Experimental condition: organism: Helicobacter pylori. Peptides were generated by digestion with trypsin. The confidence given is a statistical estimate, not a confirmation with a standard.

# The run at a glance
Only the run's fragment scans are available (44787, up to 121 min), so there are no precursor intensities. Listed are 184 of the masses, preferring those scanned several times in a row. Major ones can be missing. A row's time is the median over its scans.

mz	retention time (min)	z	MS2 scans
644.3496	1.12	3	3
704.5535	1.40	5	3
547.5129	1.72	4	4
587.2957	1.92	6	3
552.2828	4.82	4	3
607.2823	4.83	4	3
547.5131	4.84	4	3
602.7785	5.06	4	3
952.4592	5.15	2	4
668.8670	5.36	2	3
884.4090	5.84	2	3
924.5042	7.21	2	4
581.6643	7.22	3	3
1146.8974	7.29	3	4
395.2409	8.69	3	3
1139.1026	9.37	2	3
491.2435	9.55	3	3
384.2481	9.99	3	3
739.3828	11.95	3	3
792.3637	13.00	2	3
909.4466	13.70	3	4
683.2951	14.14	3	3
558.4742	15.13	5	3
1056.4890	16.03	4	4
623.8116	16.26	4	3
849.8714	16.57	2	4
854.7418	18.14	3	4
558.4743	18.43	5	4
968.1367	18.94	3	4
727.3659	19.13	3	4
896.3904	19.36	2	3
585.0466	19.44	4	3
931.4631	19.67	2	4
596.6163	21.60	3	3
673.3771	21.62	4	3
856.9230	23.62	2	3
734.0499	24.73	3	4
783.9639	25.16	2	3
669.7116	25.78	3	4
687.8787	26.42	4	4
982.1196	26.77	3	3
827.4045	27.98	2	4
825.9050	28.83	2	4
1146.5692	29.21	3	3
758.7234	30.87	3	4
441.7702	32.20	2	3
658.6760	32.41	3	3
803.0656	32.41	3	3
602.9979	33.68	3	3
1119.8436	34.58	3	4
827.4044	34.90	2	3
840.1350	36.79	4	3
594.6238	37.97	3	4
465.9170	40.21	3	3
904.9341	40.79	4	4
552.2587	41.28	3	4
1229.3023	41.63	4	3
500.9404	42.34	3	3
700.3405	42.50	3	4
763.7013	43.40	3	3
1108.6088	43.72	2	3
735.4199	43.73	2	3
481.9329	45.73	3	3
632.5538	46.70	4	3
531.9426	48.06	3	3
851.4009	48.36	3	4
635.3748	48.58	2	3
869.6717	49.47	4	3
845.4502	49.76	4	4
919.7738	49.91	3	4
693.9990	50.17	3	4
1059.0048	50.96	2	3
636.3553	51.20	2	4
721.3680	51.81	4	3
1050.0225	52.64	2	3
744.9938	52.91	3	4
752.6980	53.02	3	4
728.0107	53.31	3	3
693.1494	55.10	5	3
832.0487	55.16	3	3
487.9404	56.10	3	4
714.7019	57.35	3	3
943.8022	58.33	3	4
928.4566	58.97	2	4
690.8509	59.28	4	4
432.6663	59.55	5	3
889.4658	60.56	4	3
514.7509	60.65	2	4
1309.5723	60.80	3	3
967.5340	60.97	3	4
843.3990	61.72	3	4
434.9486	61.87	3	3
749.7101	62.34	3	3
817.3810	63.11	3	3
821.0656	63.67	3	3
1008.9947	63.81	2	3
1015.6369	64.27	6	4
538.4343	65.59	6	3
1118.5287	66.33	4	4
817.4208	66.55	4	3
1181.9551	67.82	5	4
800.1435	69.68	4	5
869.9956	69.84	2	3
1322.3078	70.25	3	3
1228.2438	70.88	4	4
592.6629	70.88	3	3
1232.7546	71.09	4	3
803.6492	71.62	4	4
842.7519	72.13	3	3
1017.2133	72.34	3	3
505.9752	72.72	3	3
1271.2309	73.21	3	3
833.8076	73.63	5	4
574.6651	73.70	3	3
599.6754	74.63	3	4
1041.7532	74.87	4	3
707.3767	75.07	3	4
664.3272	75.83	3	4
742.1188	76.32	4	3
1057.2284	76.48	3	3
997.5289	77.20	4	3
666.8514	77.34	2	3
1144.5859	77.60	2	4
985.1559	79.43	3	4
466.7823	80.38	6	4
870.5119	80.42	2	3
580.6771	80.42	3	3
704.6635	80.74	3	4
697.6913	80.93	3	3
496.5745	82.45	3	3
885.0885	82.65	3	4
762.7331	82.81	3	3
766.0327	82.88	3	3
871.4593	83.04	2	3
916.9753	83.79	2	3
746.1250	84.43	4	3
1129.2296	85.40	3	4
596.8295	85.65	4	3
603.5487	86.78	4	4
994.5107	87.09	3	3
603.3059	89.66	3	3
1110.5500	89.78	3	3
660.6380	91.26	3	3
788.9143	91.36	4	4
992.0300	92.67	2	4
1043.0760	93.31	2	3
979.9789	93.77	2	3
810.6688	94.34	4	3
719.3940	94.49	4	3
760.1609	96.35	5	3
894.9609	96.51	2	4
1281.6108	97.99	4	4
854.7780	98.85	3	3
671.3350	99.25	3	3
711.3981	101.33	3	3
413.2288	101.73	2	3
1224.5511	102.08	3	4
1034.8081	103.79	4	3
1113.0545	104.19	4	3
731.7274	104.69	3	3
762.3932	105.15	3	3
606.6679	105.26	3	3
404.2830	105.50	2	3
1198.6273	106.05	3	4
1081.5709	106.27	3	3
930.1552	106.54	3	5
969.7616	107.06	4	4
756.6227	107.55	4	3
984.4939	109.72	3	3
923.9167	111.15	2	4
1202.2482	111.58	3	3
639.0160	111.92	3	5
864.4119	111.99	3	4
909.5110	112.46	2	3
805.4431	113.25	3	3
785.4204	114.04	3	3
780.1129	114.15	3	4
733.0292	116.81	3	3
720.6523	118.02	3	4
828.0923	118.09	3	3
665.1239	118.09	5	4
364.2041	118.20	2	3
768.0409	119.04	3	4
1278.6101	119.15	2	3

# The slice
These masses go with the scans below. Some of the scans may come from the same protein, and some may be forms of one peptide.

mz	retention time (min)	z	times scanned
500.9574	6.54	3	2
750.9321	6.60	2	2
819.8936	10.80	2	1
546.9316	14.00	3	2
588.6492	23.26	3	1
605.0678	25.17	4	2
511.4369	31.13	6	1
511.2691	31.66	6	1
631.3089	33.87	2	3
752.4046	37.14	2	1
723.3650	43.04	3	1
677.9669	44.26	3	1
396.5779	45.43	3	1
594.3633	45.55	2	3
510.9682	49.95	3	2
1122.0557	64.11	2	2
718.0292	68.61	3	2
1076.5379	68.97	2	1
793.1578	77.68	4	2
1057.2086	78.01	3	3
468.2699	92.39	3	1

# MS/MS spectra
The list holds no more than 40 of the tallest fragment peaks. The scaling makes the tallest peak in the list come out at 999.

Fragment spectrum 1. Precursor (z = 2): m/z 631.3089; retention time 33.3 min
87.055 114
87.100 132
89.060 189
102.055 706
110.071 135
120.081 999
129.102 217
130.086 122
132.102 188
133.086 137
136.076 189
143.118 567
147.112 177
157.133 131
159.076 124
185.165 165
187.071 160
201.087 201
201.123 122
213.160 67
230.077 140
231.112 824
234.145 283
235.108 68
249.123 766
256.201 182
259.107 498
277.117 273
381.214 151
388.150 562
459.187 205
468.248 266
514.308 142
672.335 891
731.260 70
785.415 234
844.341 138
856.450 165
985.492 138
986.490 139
Proposed peptide: EFEALGFSFSK, 99%
Protein: Leucine--tRNA ligase (leuS, P56457)
Fragment assignments: {"y(1)+": 147.112, "y(2)+": 234.145, "y(3)+": 381.214, "y(4)+": 468.248, "y(6)+": 672.335, "y(7)+": 785.415, "y(8)+": 856.450, "y(9)+": 985.492, "b(2)+": 277.117, "y(1)-H2O+": 129.102, "y(1)-NH3+": 130.086, "b(2)-H2O+": 259.107, "b(3)-H2O+": 388.150, "b(4)-H2O+": 459.187, "a(1)+": 102.055, "a(2)+": 249.123, "internal EA": 201.087, "internal FS": 235.108, "imm. F": 120.081, "y(9)+ isotope": 986.490}

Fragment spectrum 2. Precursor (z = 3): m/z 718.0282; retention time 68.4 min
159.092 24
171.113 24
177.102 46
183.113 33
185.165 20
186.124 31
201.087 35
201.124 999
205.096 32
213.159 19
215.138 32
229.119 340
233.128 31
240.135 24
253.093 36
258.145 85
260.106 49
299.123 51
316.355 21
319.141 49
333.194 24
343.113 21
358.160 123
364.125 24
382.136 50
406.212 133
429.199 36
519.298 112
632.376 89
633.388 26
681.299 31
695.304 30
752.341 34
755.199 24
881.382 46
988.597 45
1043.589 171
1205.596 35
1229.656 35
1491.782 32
Proposed peptide: DLEALEDHWPSQVLIMQK, 90%
Protein: Leucine--tRNA ligase (leuS, P56457)
Fragment assignments: {"y(3)+": 406.212, "y(4)+": 519.298, "y(5)+": 632.376, "y(9)+": 1043.589, "y(10)+": 1229.656, "b(2)+": 229.119, "b(3)+": 358.160, "b(4)+": 429.199, "y(2)-NH3+": 258.145, "b(13)-NH3++": 752.341, "a(2)+": 201.124, "internal VL-CO": 185.165, "internal EA": 201.087, "internal VL": 213.159, "internal DH": 253.093, "internal MQ": 260.106, "internal EDH-H2O": 364.125, "internal EDH": 382.136, "imm. W": 159.092}

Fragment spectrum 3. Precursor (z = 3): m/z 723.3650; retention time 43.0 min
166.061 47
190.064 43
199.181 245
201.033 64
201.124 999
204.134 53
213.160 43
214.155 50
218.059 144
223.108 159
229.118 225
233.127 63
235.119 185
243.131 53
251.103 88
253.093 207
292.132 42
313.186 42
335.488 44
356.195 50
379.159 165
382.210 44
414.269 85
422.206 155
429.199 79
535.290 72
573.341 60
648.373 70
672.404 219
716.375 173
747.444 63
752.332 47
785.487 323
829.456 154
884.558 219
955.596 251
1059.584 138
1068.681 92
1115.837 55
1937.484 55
Relative to scan 2, the neutral mass is about 16.01 Da heavier. Recurring here: scan 2's b(2)+ and b(4)+. Shifted by that mass: that scan's y(5)+ to 648.373, y(9)+ to 1059.584.
Proposed peptide: DLEALEDHWPSQVLIM[Oxidation]QK, 85%
Protein: Leucine--tRNA ligase (leuS, P56457)
Fragment assignments: {"y(3)+": 422.206, "y(4)+": 535.290, "y(5)+": 648.373, "y(6)+": 747.444, "y(9)+": 1059.584, "b(2)+": 229.118, "b(4)+": 429.199, "a(2)+": 201.124}

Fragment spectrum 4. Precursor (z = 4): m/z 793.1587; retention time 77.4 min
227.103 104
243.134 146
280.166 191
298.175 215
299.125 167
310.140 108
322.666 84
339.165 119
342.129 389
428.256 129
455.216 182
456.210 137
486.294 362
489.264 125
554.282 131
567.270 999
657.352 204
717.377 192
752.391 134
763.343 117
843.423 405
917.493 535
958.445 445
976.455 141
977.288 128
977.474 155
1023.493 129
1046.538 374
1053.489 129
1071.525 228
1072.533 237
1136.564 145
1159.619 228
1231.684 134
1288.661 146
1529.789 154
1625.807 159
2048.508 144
Proposed peptide: HC[Carbamidomethyl]GIVPETQLPVTLPEDIVIDGEGNPLEK, 60%
Protein: Leucine--tRNA ligase (leuS, P56457), if the peptide is right
Fragment assignments: {"y(4)+": 486.294, "y(6)+": 657.352, "y(8)+": 843.423, "y(9)+": 958.445, "y(10)+": 1071.525, "b(5)+": 567.270, "b(15)-NH3+": 1625.807, "internal PVT-H2O": 280.166, "internal PVT": 298.175, "internal PED": 342.129, "internal LPED": 455.216, "internal PETQ": 456.210, "internal PEDIV": 554.282, "y(10)+ isotope": 1072.533}

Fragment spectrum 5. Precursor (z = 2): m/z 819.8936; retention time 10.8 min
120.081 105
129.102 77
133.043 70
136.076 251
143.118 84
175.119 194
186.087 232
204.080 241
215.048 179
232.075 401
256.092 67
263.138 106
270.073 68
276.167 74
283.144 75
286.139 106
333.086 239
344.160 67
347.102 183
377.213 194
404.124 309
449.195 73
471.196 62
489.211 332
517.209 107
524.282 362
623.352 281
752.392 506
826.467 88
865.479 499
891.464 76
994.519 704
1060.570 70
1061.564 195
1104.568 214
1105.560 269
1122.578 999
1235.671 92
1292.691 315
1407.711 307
Proposed peptide: AC[Carbamidomethyl]N[Deamidated]GIQEIEVFTTR, 99%
Protein: Leucine--tRNA ligase (leuS, P56457)
Fragment assignments: {"y(1)+": 175.119, "y(2)+": 276.167, "y(3)+": 377.213, "y(4)+": 524.282, "y(5)+": 623.352, "y(6)+": 752.392, "y(7)+": 865.479, "y(8)+": 994.519, "y(9)+": 1122.578, "y(10)+": 1235.671, "y(11)+": 1292.691, "y(12)+": 1407.711, "b(2)+": 232.075, "b(3)+": 347.102, "b(4)+": 404.124, "b(5)+": 517.209, "y(9)-H2O+": 1104.568, "y(9)-NH3+": 1105.560, "a(2)+": 204.080, "a(5)+": 489.211, "internal N[Deamidated]GI": 286.139, "internal C[Carbamidomethyl]N[Deamidated]G": 333.086, "imm. F": 120.081, "imm. C(cam)": 133.043}

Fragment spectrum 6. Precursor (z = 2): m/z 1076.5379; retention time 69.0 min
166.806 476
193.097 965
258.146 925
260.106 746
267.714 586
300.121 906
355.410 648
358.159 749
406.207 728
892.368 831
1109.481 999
Proposed peptide: DLEALEDHWPSQVLIMQK, 60%
Protein: Leucine--tRNA ligase (leuS, P56457), if the peptide is right
Fragment assignments: {"y(3)+": 406.207, "b(3)+": 358.159, "b(9)+": 1109.481, "y(2)-NH3+": 258.146}

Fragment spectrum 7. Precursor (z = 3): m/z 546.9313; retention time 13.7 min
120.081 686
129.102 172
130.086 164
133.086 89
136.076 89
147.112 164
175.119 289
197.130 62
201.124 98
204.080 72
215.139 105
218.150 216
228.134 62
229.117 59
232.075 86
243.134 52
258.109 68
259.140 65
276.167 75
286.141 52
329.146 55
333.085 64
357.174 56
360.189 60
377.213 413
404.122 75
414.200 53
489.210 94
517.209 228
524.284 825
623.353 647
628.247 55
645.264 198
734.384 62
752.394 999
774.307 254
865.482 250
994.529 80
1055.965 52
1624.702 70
The same neutral mass as scan 5, in a different charge state, but 3 min later. Shared peaks include that scan's y(1)+, y(2)+, y(3)+, y(4)+, y(5)+, y(6)+, y(7)+ and y(8)+.
Proposed peptide: AC[Carbamidomethyl]N[Deamidated]GIQEIEVFTTR, 95%
Protein: Leucine--tRNA ligase (leuS, P56457)
Fragment assignments: {"y(1)+": 175.119, "y(2)+": 276.167, "y(3)+": 377.213, "y(4)+": 524.284, "y(5)+": 623.353, "y(6)+": 752.394, "y(7)+": 865.482, "y(8)+": 994.529, "b(2)+": 232.075, "b(4)+": 404.122, "b(5)+": 517.209, "b(6)+": 645.264, "b(7)+": 774.307, "y(2)-NH3+": 259.140, "y(3)-NH3+": 360.189, "y(6)-H2O+": 734.384, "b(6)-NH3+": 628.247, "a(2)+": 204.080, "a(5)+": 489.210, "internal EV-CO": 201.124, "internal EI-CO": 215.139, "internal EV": 229.117, "internal EI": 243.134, "internal QE": 258.109, "internal N[Deamidated]GI": 286.141, "internal C[Carbamidomethyl]N[Deamidated]G": 333.085, "internal N[Deamidated]GIQ": 414.200, "imm. F": 120.081}

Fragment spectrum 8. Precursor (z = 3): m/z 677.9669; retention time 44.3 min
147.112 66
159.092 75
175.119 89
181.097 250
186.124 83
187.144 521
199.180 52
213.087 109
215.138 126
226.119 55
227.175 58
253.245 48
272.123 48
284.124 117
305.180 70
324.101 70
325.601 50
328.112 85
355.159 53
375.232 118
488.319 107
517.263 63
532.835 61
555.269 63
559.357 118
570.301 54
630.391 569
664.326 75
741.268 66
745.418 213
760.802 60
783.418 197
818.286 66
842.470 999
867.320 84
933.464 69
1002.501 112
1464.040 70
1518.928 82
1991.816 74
Proposed peptide: none found

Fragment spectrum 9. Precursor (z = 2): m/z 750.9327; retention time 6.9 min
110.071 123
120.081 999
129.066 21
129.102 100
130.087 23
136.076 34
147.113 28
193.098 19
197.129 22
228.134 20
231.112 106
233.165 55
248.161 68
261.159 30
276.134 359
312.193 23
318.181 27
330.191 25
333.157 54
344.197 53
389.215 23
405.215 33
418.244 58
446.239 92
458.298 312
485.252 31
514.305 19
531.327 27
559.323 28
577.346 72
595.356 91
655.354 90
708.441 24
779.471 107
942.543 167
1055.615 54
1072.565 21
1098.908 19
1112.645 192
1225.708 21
Proposed peptide: GAFLGIYAIHPLTK, 99%
Protein: Leucine--tRNA ligase (leuS, P56457)
Fragment assignments: {"y(1)+": 147.113, "y(2)+": 248.161, "y(4)+": 458.298, "y(5)+": 595.356, "y(6)+": 708.441, "y(7)+": 779.471, "y(8)+": 942.543, "y(9)+": 1055.615, "y(10)+": 1112.645, "y(11)+": 1225.708, "b(2)+": 129.066, "b(3)+": 276.134, "b(4)+": 389.215, "b(5)+": 446.239, "b(6)+": 559.323, "y(1)-H2O+": 129.102, "y(1)-NH3+": 130.087, "y(5)-H2O+": 577.346, "a(5)+": 418.244, "a(6)+": 531.327, "internal FL-CO": 233.165, "internal FL": 261.159, "internal PLT": 312.193, "internal FLG": 318.181, "internal GIYA": 405.215, "internal YAIH": 485.252, "imm. H": 110.071, "imm. F": 120.081, "imm. Y": 136.076}

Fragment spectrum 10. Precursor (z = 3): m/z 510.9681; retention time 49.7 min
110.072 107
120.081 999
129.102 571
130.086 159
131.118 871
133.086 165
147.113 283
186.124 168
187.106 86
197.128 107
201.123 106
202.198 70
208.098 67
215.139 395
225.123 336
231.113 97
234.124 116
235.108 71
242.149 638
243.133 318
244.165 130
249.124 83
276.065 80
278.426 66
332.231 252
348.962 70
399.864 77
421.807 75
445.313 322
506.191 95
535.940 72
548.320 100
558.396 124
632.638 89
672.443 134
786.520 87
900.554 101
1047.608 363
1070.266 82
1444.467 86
Proposed peptide: LQIEFDLNLLGKK, 99%
Protein: Ferrochelatase (HPATCC43504_01191, A0AAD1DBQ7)
Fragment assignments: {"y(1)+": 147.113, "y(3)+": 332.231, "y(4)+": 445.313, "y(5)+": 558.396, "y(6)+": 672.443, "y(8)+": 900.554, "y(9)+": 1047.608, "b(2)+": 242.149, "y(1)-H2O+": 129.102, "y(1)-NH3+": 130.086, "b(2)-NH3+": 225.123, "internal GK": 186.124, "internal IE-CO": 215.139, "internal IE": 243.133, "imm. F": 120.081}

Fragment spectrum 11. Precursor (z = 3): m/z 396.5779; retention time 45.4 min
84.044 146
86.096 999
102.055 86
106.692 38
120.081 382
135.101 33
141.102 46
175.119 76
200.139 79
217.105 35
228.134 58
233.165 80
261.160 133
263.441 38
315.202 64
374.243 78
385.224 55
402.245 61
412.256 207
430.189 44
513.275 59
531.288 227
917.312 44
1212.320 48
Proposed peptide: LFILFAAPPAK, 90%
Protein: Leucine--tRNA ligase (leuS, P56457)
Fragment assignments: {"y(3)+": 315.202, "y(4)+": 412.256, "b(2)+": 261.160, "b(3)+": 374.243, "y(2)-H2O+": 200.139, "a(2)+": 233.165, "imm. L/I": 86.096, "imm. F": 120.081}

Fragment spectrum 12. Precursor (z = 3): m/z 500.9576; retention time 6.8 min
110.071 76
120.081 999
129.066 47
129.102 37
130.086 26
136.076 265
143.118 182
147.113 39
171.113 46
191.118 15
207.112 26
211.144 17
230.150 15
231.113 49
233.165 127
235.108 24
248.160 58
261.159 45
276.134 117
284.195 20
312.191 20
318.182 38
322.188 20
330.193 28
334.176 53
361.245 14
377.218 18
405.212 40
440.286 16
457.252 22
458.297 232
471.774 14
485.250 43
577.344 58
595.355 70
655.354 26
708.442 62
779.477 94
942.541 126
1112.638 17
Same neutral mass as scan 9, in a different charge state and at about the same time. Recurring here: scan 9's y(1)+, y(2)+, y(4)+, y(5)+, y(6)+, y(7)+, y(8)+ and y(10)+.
Proposed peptide: GAFLGIYAIHPLTK, 99%
Protein: Leucine--tRNA ligase (leuS, P56457)
Fragment assignments: {"y(1)+": 147.113, "y(2)+": 248.160, "y(3)+": 361.245, "y(4)+": 458.297, "y(5)+": 595.355, "y(6)+": 708.442, "y(7)+": 779.477, "y(8)+": 942.541, "y(8)++": 471.774, "y(10)+": 1112.638, "b(2)+": 129.066, "b(3)+": 276.134, "y(1)-H2O+": 129.102, "y(1)-NH3+": 130.086, "y(2)-H2O+": 230.150, "y(4)-H2O+": 440.286, "y(5)-H2O+": 577.344, "internal LG-CO": 143.118, "internal LG": 171.113, "internal YA-CO": 207.112, "internal PL": 211.144, "internal FL-CO": 233.165, "internal YA": 235.108, "internal FL": 261.159, "internal LGI": 284.195, "internal PLT": 312.191, "internal FLG": 318.182, "internal AIH": 322.188, "internal GIY": 334.176, "internal GIYA": 405.212, "internal YAIH": 485.250, "imm. H": 110.071, "imm. F": 120.081, "imm. Y": 136.076}

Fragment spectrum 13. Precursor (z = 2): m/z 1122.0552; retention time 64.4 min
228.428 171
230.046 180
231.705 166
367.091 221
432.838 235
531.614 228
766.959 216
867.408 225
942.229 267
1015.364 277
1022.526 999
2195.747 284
Proposed peptide: LYSC[Carbamidomethyl]VGDVVLDPFSGSGTTLR, 60%
Protein: Methyltransferase (B0X41_07375, A0A083YFW0), if the peptide is right
Fragment assignments: {"y(10)+": 1022.526}

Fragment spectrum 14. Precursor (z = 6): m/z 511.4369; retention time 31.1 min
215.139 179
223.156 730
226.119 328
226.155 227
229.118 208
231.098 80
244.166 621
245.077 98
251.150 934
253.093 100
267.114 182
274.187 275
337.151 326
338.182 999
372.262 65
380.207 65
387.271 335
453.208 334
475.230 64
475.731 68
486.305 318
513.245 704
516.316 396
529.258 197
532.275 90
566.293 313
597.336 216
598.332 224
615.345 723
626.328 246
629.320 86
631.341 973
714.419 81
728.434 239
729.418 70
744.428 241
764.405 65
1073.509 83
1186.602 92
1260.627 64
Proposed peptide: HIFDLHADIQHSILHDLNNTLENKPK via the M+1 peak, 85%
Protein: Methyltransferase (B0X41_07375, A0A083YFW0)
Fragment assignments: {"y(2)+": 244.166, "y(3)+": 372.262, "y(4)+": 486.305, "y(5)+": 615.345, "y(6)+": 728.434, "b(2)+": 251.150, "b(4)+": 513.245, "b(5)+": 626.328, "b(8)++": 475.230, "y(2)-H2O+": 226.155, "y(5)-H2O+": 597.336, "b(3)-H2O+": 380.207, "a(2)+": 223.156, "a(5)+": 598.332, "internal TL": 215.139, "internal DL": 229.118, "internal HD": 253.093, "internal HSI": 338.182, "b(8)++ isotope": 475.731}

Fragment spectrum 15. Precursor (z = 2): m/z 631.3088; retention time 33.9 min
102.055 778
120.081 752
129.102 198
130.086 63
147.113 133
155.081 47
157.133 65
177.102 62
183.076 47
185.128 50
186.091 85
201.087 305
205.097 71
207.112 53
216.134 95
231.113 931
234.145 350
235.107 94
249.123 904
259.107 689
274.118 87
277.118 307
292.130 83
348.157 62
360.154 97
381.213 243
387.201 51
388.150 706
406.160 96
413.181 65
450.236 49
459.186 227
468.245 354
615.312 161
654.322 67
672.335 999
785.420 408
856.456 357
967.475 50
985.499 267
Same precursor as scan 1. The peaks in common include that scan's y(1)+, y(2)+, y(3)+, y(4)+, y(6)+, y(7)+, y(8)+ and y(9)+.
Proposed peptide: EFEALGFSFSK, 99%
Protein: Leucine--tRNA ligase (leuS, P56457)
Fragment assignments: {"y(1)+": 147.113, "y(2)+": 234.145, "y(3)+": 381.213, "y(4)+": 468.245, "y(5)+": 615.312, "y(6)+": 672.335, "y(7)+": 785.420, "y(8)+": 856.456, "y(9)+": 985.499, "b(2)+": 277.118, "b(3)+": 406.160, "y(1)-H2O+": 129.102, "y(1)-NH3+": 130.086, "y(2)-H2O+": 216.134, "y(4)-H2O+": 450.236, "y(6)-H2O+": 654.322, "b(2)-H2O+": 259.107, "b(3)-H2O+": 388.150, "b(4)-H2O+": 459.186, "a(1)+": 102.055, "a(2)+": 249.123, "internal AL-CO": 157.133, "internal GF-CO": 177.102, "internal EA-H2O": 183.076, "internal AL": 185.128, "internal EA": 201.087, "internal GF": 205.097, "internal FS-CO": 207.112, "internal FS": 235.107, "internal GFS-H2O": 274.118, "internal GFS": 292.130, "internal FEA": 348.157, "imm. F": 120.081}

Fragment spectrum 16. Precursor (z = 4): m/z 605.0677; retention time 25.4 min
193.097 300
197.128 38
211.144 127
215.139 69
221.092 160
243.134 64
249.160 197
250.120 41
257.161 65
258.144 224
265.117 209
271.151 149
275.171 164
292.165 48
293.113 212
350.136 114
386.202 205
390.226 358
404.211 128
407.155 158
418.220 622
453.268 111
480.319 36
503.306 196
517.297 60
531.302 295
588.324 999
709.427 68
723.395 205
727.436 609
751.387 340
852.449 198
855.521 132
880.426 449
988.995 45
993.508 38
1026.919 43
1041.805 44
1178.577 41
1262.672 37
Proposed peptide: RNFIGYELYENYKPLIEQK, 99%
Protein: Methyltransferase (B0X41_07375, A0A083YFW0)
Fragment assignments: {"y(2)+": 275.171, "y(3)+": 404.211, "y(4)+": 517.297, "y(6)+": 727.436, "y(7)+": 855.521, "b(2)+": 271.151, "b(3)+": 418.220, "b(4)+": 531.302, "b(5)+": 588.324, "b(6)+": 751.387, "b(7)+": 880.426, "b(8)+": 993.508, "y(2)-H2O+": 257.161, "y(2)-NH3+": 258.144, "y(3)-H2O+": 386.202, "y(6)-H2O+": 709.427, "a(3)+": 390.226, "a(4)+": 503.306, "a(6)+": 723.395, "internal GY-CO": 193.097, "internal PL": 211.144, "internal EL-CO": 215.139, "internal GY": 221.092, "internal EL": 243.134, "internal YE-CO": 265.117, "internal YK": 292.165, "internal YE": 293.113, "internal GYE": 350.136, "internal YEN": 407.155, "internal PLIE": 453.268}

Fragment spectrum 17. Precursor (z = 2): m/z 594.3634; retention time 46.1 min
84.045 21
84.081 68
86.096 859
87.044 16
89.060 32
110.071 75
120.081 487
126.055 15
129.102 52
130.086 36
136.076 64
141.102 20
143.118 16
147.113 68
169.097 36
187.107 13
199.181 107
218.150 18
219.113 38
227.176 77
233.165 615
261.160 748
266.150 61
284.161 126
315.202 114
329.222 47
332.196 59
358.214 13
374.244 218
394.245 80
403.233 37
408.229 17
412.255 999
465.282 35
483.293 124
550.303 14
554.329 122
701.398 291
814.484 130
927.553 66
The same neutral mass as scan 11, at another charge. Recurring here: that scan's b(2)+, b(3)+, y(3)+ and y(4)+.
Proposed peptide: LFILFAAPPAK, 99%
Protein: Leucine--tRNA ligase (leuS, P56457)
Fragment assignments: {"y(1)+": 147.113, "y(2)+": 218.150, "y(3)+": 315.202, "y(4)+": 412.255, "y(5)+": 483.293, "y(6)+": 554.329, "y(7)+": 701.398, "y(8)+": 814.484, "b(2)+": 261.160, "b(3)+": 374.244, "y(1)-H2O+": 129.102, "y(1)-NH3+": 130.086, "y(4)-H2O+": 394.245, "a(2)+": 233.165, "internal AP-CO": 141.102, "internal AP": 169.097, "internal IL-CO": 199.181, "internal FA": 219.113, "internal IL": 227.176, "internal APP": 266.150, "internal LFA": 332.196, "internal LFAA": 403.233, "imm. K-NH3": 84.081, "imm. L/I": 86.096, "imm. F": 120.081}

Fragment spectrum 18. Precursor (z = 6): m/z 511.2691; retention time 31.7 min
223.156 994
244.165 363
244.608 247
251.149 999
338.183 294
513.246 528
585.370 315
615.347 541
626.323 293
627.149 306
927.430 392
Proposed peptide: HIFDLHADIQHSILHDLNNTLENKPK, 60%
Protein: Methyltransferase (B0X41_07375, A0A083YFW0), if the peptide is right
Fragment assignments: {"y(2)+": 244.165, "y(5)+": 615.347, "b(2)+": 251.149, "b(4)+": 513.246, "b(5)+": 626.323, "a(2)+": 223.156, "internal HSI": 338.183}

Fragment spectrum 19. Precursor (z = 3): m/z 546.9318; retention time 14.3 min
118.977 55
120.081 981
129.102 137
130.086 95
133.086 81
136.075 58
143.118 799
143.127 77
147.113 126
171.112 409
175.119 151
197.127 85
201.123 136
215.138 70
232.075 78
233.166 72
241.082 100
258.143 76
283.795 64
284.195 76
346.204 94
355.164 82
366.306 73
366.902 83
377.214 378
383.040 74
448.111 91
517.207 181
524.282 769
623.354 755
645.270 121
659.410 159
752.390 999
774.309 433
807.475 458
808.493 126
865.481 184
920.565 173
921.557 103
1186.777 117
The same neutral mass as scan 5, at another charge, but 3 min later. The peaks in common include that scan's b(2)+, b(5)+, y(1)+, y(3)+, y(4)+, y(5)+, y(6)+ and y(7)+.
Proposed peptide: AC[Carbamidomethyl]N[Deamidated]GIQEIEVFTTR, 95%
Protein: Leucine--tRNA ligase (leuS, P56457)
Fragment assignments: {"y(1)+": 175.119, "y(3)+": 377.214, "y(4)+": 524.282, "y(5)+": 623.354, "y(6)+": 752.390, "y(7)+": 865.481, "b(2)+": 232.075, "b(5)+": 517.207, "b(6)+": 645.270, "b(7)+": 774.309, "internal GI-CO": 143.118, "internal GI": 171.112, "imm. F": 120.081}

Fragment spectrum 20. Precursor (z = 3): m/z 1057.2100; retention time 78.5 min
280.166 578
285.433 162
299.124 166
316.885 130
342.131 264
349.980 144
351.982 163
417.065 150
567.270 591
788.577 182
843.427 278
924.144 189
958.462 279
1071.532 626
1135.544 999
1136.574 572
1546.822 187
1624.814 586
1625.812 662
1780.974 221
Proposed peptide: HC[Carbamidomethyl]GIVPETQLPVTLPEDIVIDGEGNPLEK, 60%
Protein: Leucine--tRNA ligase (leuS, P56457), if the peptide is right
Fragment assignments: {"y(8)+": 843.427, "y(9)+": 958.462, "y(10)+": 1071.532, "y(15)+": 1624.814, "b(5)+": 567.270, "b(10)+": 1135.544, "b(15)-NH3+": 1625.812, "internal PED": 342.131}

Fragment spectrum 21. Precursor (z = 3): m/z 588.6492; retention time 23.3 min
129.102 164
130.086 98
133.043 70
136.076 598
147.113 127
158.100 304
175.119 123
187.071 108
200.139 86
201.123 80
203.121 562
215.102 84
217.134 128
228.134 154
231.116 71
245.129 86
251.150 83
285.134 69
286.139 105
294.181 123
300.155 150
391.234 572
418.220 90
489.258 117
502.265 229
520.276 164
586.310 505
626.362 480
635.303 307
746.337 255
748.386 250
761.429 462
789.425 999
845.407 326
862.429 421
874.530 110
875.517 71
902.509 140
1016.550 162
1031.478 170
Proposed peptide: ALRDLGYLNLDEPFK, 99%
Protein: a variant or close relative of Leucine--tRNA ligase (leuS, P56457)
Fragment assignments: {"y(1)+": 147.113, "y(2)+": 294.181, "y(3)+": 391.234, "y(4)+": 520.276, "y(5)+": 635.303, "y(6)+": 748.386, "y(7)+": 862.429, "b(6)+": 626.362, "b(7)+": 789.425, "b(8)+": 902.509, "b(9)+": 1016.550, "y(1)-H2O+": 129.102, "y(1)-NH3+": 130.086, "y(4)-H2O+": 502.265, "y(7)-NH3+": 845.407, "a(7)+": 761.429, "internal LN-CO": 200.139, "internal PF-CO": 217.134, "internal LN": 228.134, "internal PF": 245.129, "internal DLG": 286.139, "imm. Y": 136.076}

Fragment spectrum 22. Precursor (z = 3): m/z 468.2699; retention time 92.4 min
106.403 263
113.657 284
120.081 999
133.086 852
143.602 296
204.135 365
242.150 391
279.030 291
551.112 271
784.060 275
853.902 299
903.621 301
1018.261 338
Proposed peptide: LQIEFDLNLLGK, 60%
Protein: Ferrochelatase (HPATCC43504_01191, A0AAD1DBQ7), if the peptide is right
Fragment assignments: {"y(2)+": 204.135, "b(2)+": 242.150, "imm. F": 120.081}

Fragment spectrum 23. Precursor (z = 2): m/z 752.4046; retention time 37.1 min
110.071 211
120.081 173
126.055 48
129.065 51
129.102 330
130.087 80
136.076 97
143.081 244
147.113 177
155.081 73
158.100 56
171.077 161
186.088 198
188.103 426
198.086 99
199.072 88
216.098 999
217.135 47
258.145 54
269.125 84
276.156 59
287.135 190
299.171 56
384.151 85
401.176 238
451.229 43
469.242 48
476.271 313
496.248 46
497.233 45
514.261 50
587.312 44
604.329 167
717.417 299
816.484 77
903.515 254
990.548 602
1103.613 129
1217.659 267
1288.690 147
Proposed peptide: NTANLSSVLQSLEK, 99%
Protein: Flagellar hook-length control protein FliK (C2R92_00520, A0A2T6SZH8)
Fragment assignments: {"y(1)+": 147.113, "y(2)+": 276.156, "y(4)+": 476.271, "y(5)+": 604.329, "y(6)+": 717.417, "y(7)+": 816.484, "y(8)+": 903.515, "y(9)+": 990.548, "y(11)+": 1217.659, "b(2)+": 216.098, "b(3)+": 287.135, "b(4)+": 401.176, "b(5)+": 514.261, "y(1)-H2O+": 129.102, "y(1)-NH3+": 130.087, "y(2)-H2O+": 258.145, "y(5)-NH3+": 587.312, "b(2)-H2O+": 198.086, "b(2)-NH3+": 199.072, "b(3)-H2O+": 269.125, "b(4)-NH3+": 384.151, "b(5)-H2O+": 496.248, "b(5)-NH3+": 497.233, "a(2)+": 188.103, "internal AN": 186.088, "internal ANL": 299.171}

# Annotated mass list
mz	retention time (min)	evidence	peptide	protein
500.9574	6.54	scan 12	GAFLGIYAIHPLTK	leuS
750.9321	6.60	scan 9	GAFLGIYAIHPLTK	leuS
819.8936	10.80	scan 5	AC[Carbamidomethyl]N[Deamidated]GIQEIEVFTTR	leuS
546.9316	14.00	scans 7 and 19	AC[Carbamidomethyl]N[Deamidated]GIQEIEVFTTR	leuS
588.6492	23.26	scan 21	ALRDLGYLNLDEPFK	a variant or close relative of leuS
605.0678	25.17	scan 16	RNFIGYELYENYKPLIEQK	Methyltransferase (A0A083YFW0)
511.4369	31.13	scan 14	HIFDLHADIQHSILHDLNNTLENKPK via the M+1 peak	Methyltransferase (A0A083YFW0)
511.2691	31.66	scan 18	HIFDLHADIQHSILHDLNNTLENKPK (uncertain)	Methyltransferase (A0A083YFW0), if the peptide is right
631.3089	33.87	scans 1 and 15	EFEALGFSFSK	leuS
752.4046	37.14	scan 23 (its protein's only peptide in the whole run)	NTANLSSVLQSLEK	Flagellar hook-length control protein FliK (A0A2T6SZH8) (rests on one peptide)
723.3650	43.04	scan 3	DLEALEDHWPSQVLIM[Oxidation]QK	leuS
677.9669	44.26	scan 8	unknown	-
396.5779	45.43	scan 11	LFILFAAPPAK	leuS
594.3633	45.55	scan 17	LFILFAAPPAK	leuS
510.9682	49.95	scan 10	LQIEFDLNLLGKK	Ferrochelatase (A0AAD1DBQ7)
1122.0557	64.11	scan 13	LYSC[Carbamidomethyl]VGDVVLDPFSGSGTTLR (uncertain)	Methyltransferase (A0A083YFW0), if the peptide is right
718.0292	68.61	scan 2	DLEALEDHWPSQVLIMQK	leuS
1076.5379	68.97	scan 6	DLEALEDHWPSQVLIMQK (uncertain)	leuS, if the peptide is right
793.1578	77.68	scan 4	HC[Carbamidomethyl]GIVPETQLPVTLPEDIVIDGEGNPLEK (uncertain)	leuS, if the peptide is right
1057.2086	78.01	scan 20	HC[Carbamidomethyl]GIVPETQLPVTLPEDIVIDGEGNPLEK (uncertain)	leuS, if the peptide is right
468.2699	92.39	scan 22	LQIEFDLNLLGK (uncertain)	Ferrochelatase (A0AAD1DBQ7), if the peptide is right

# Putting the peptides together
- Scans 1, 2, 3, 5, 7, 9, 11, 12, 15, 17, 19 and 21: 6 peptides of Leucine--tRNA ligase (leuS, P56457) or of its close relatives. Scans 4, 6 and 20 may belong here too.
- Scans 14 and 16: 2 peptides of Methyltransferase (B0X41_07375, A0A083YFW0). These scans cover residues 106-131 and 261-279 of its 287 residues. Scans 13 and 18 may belong here too.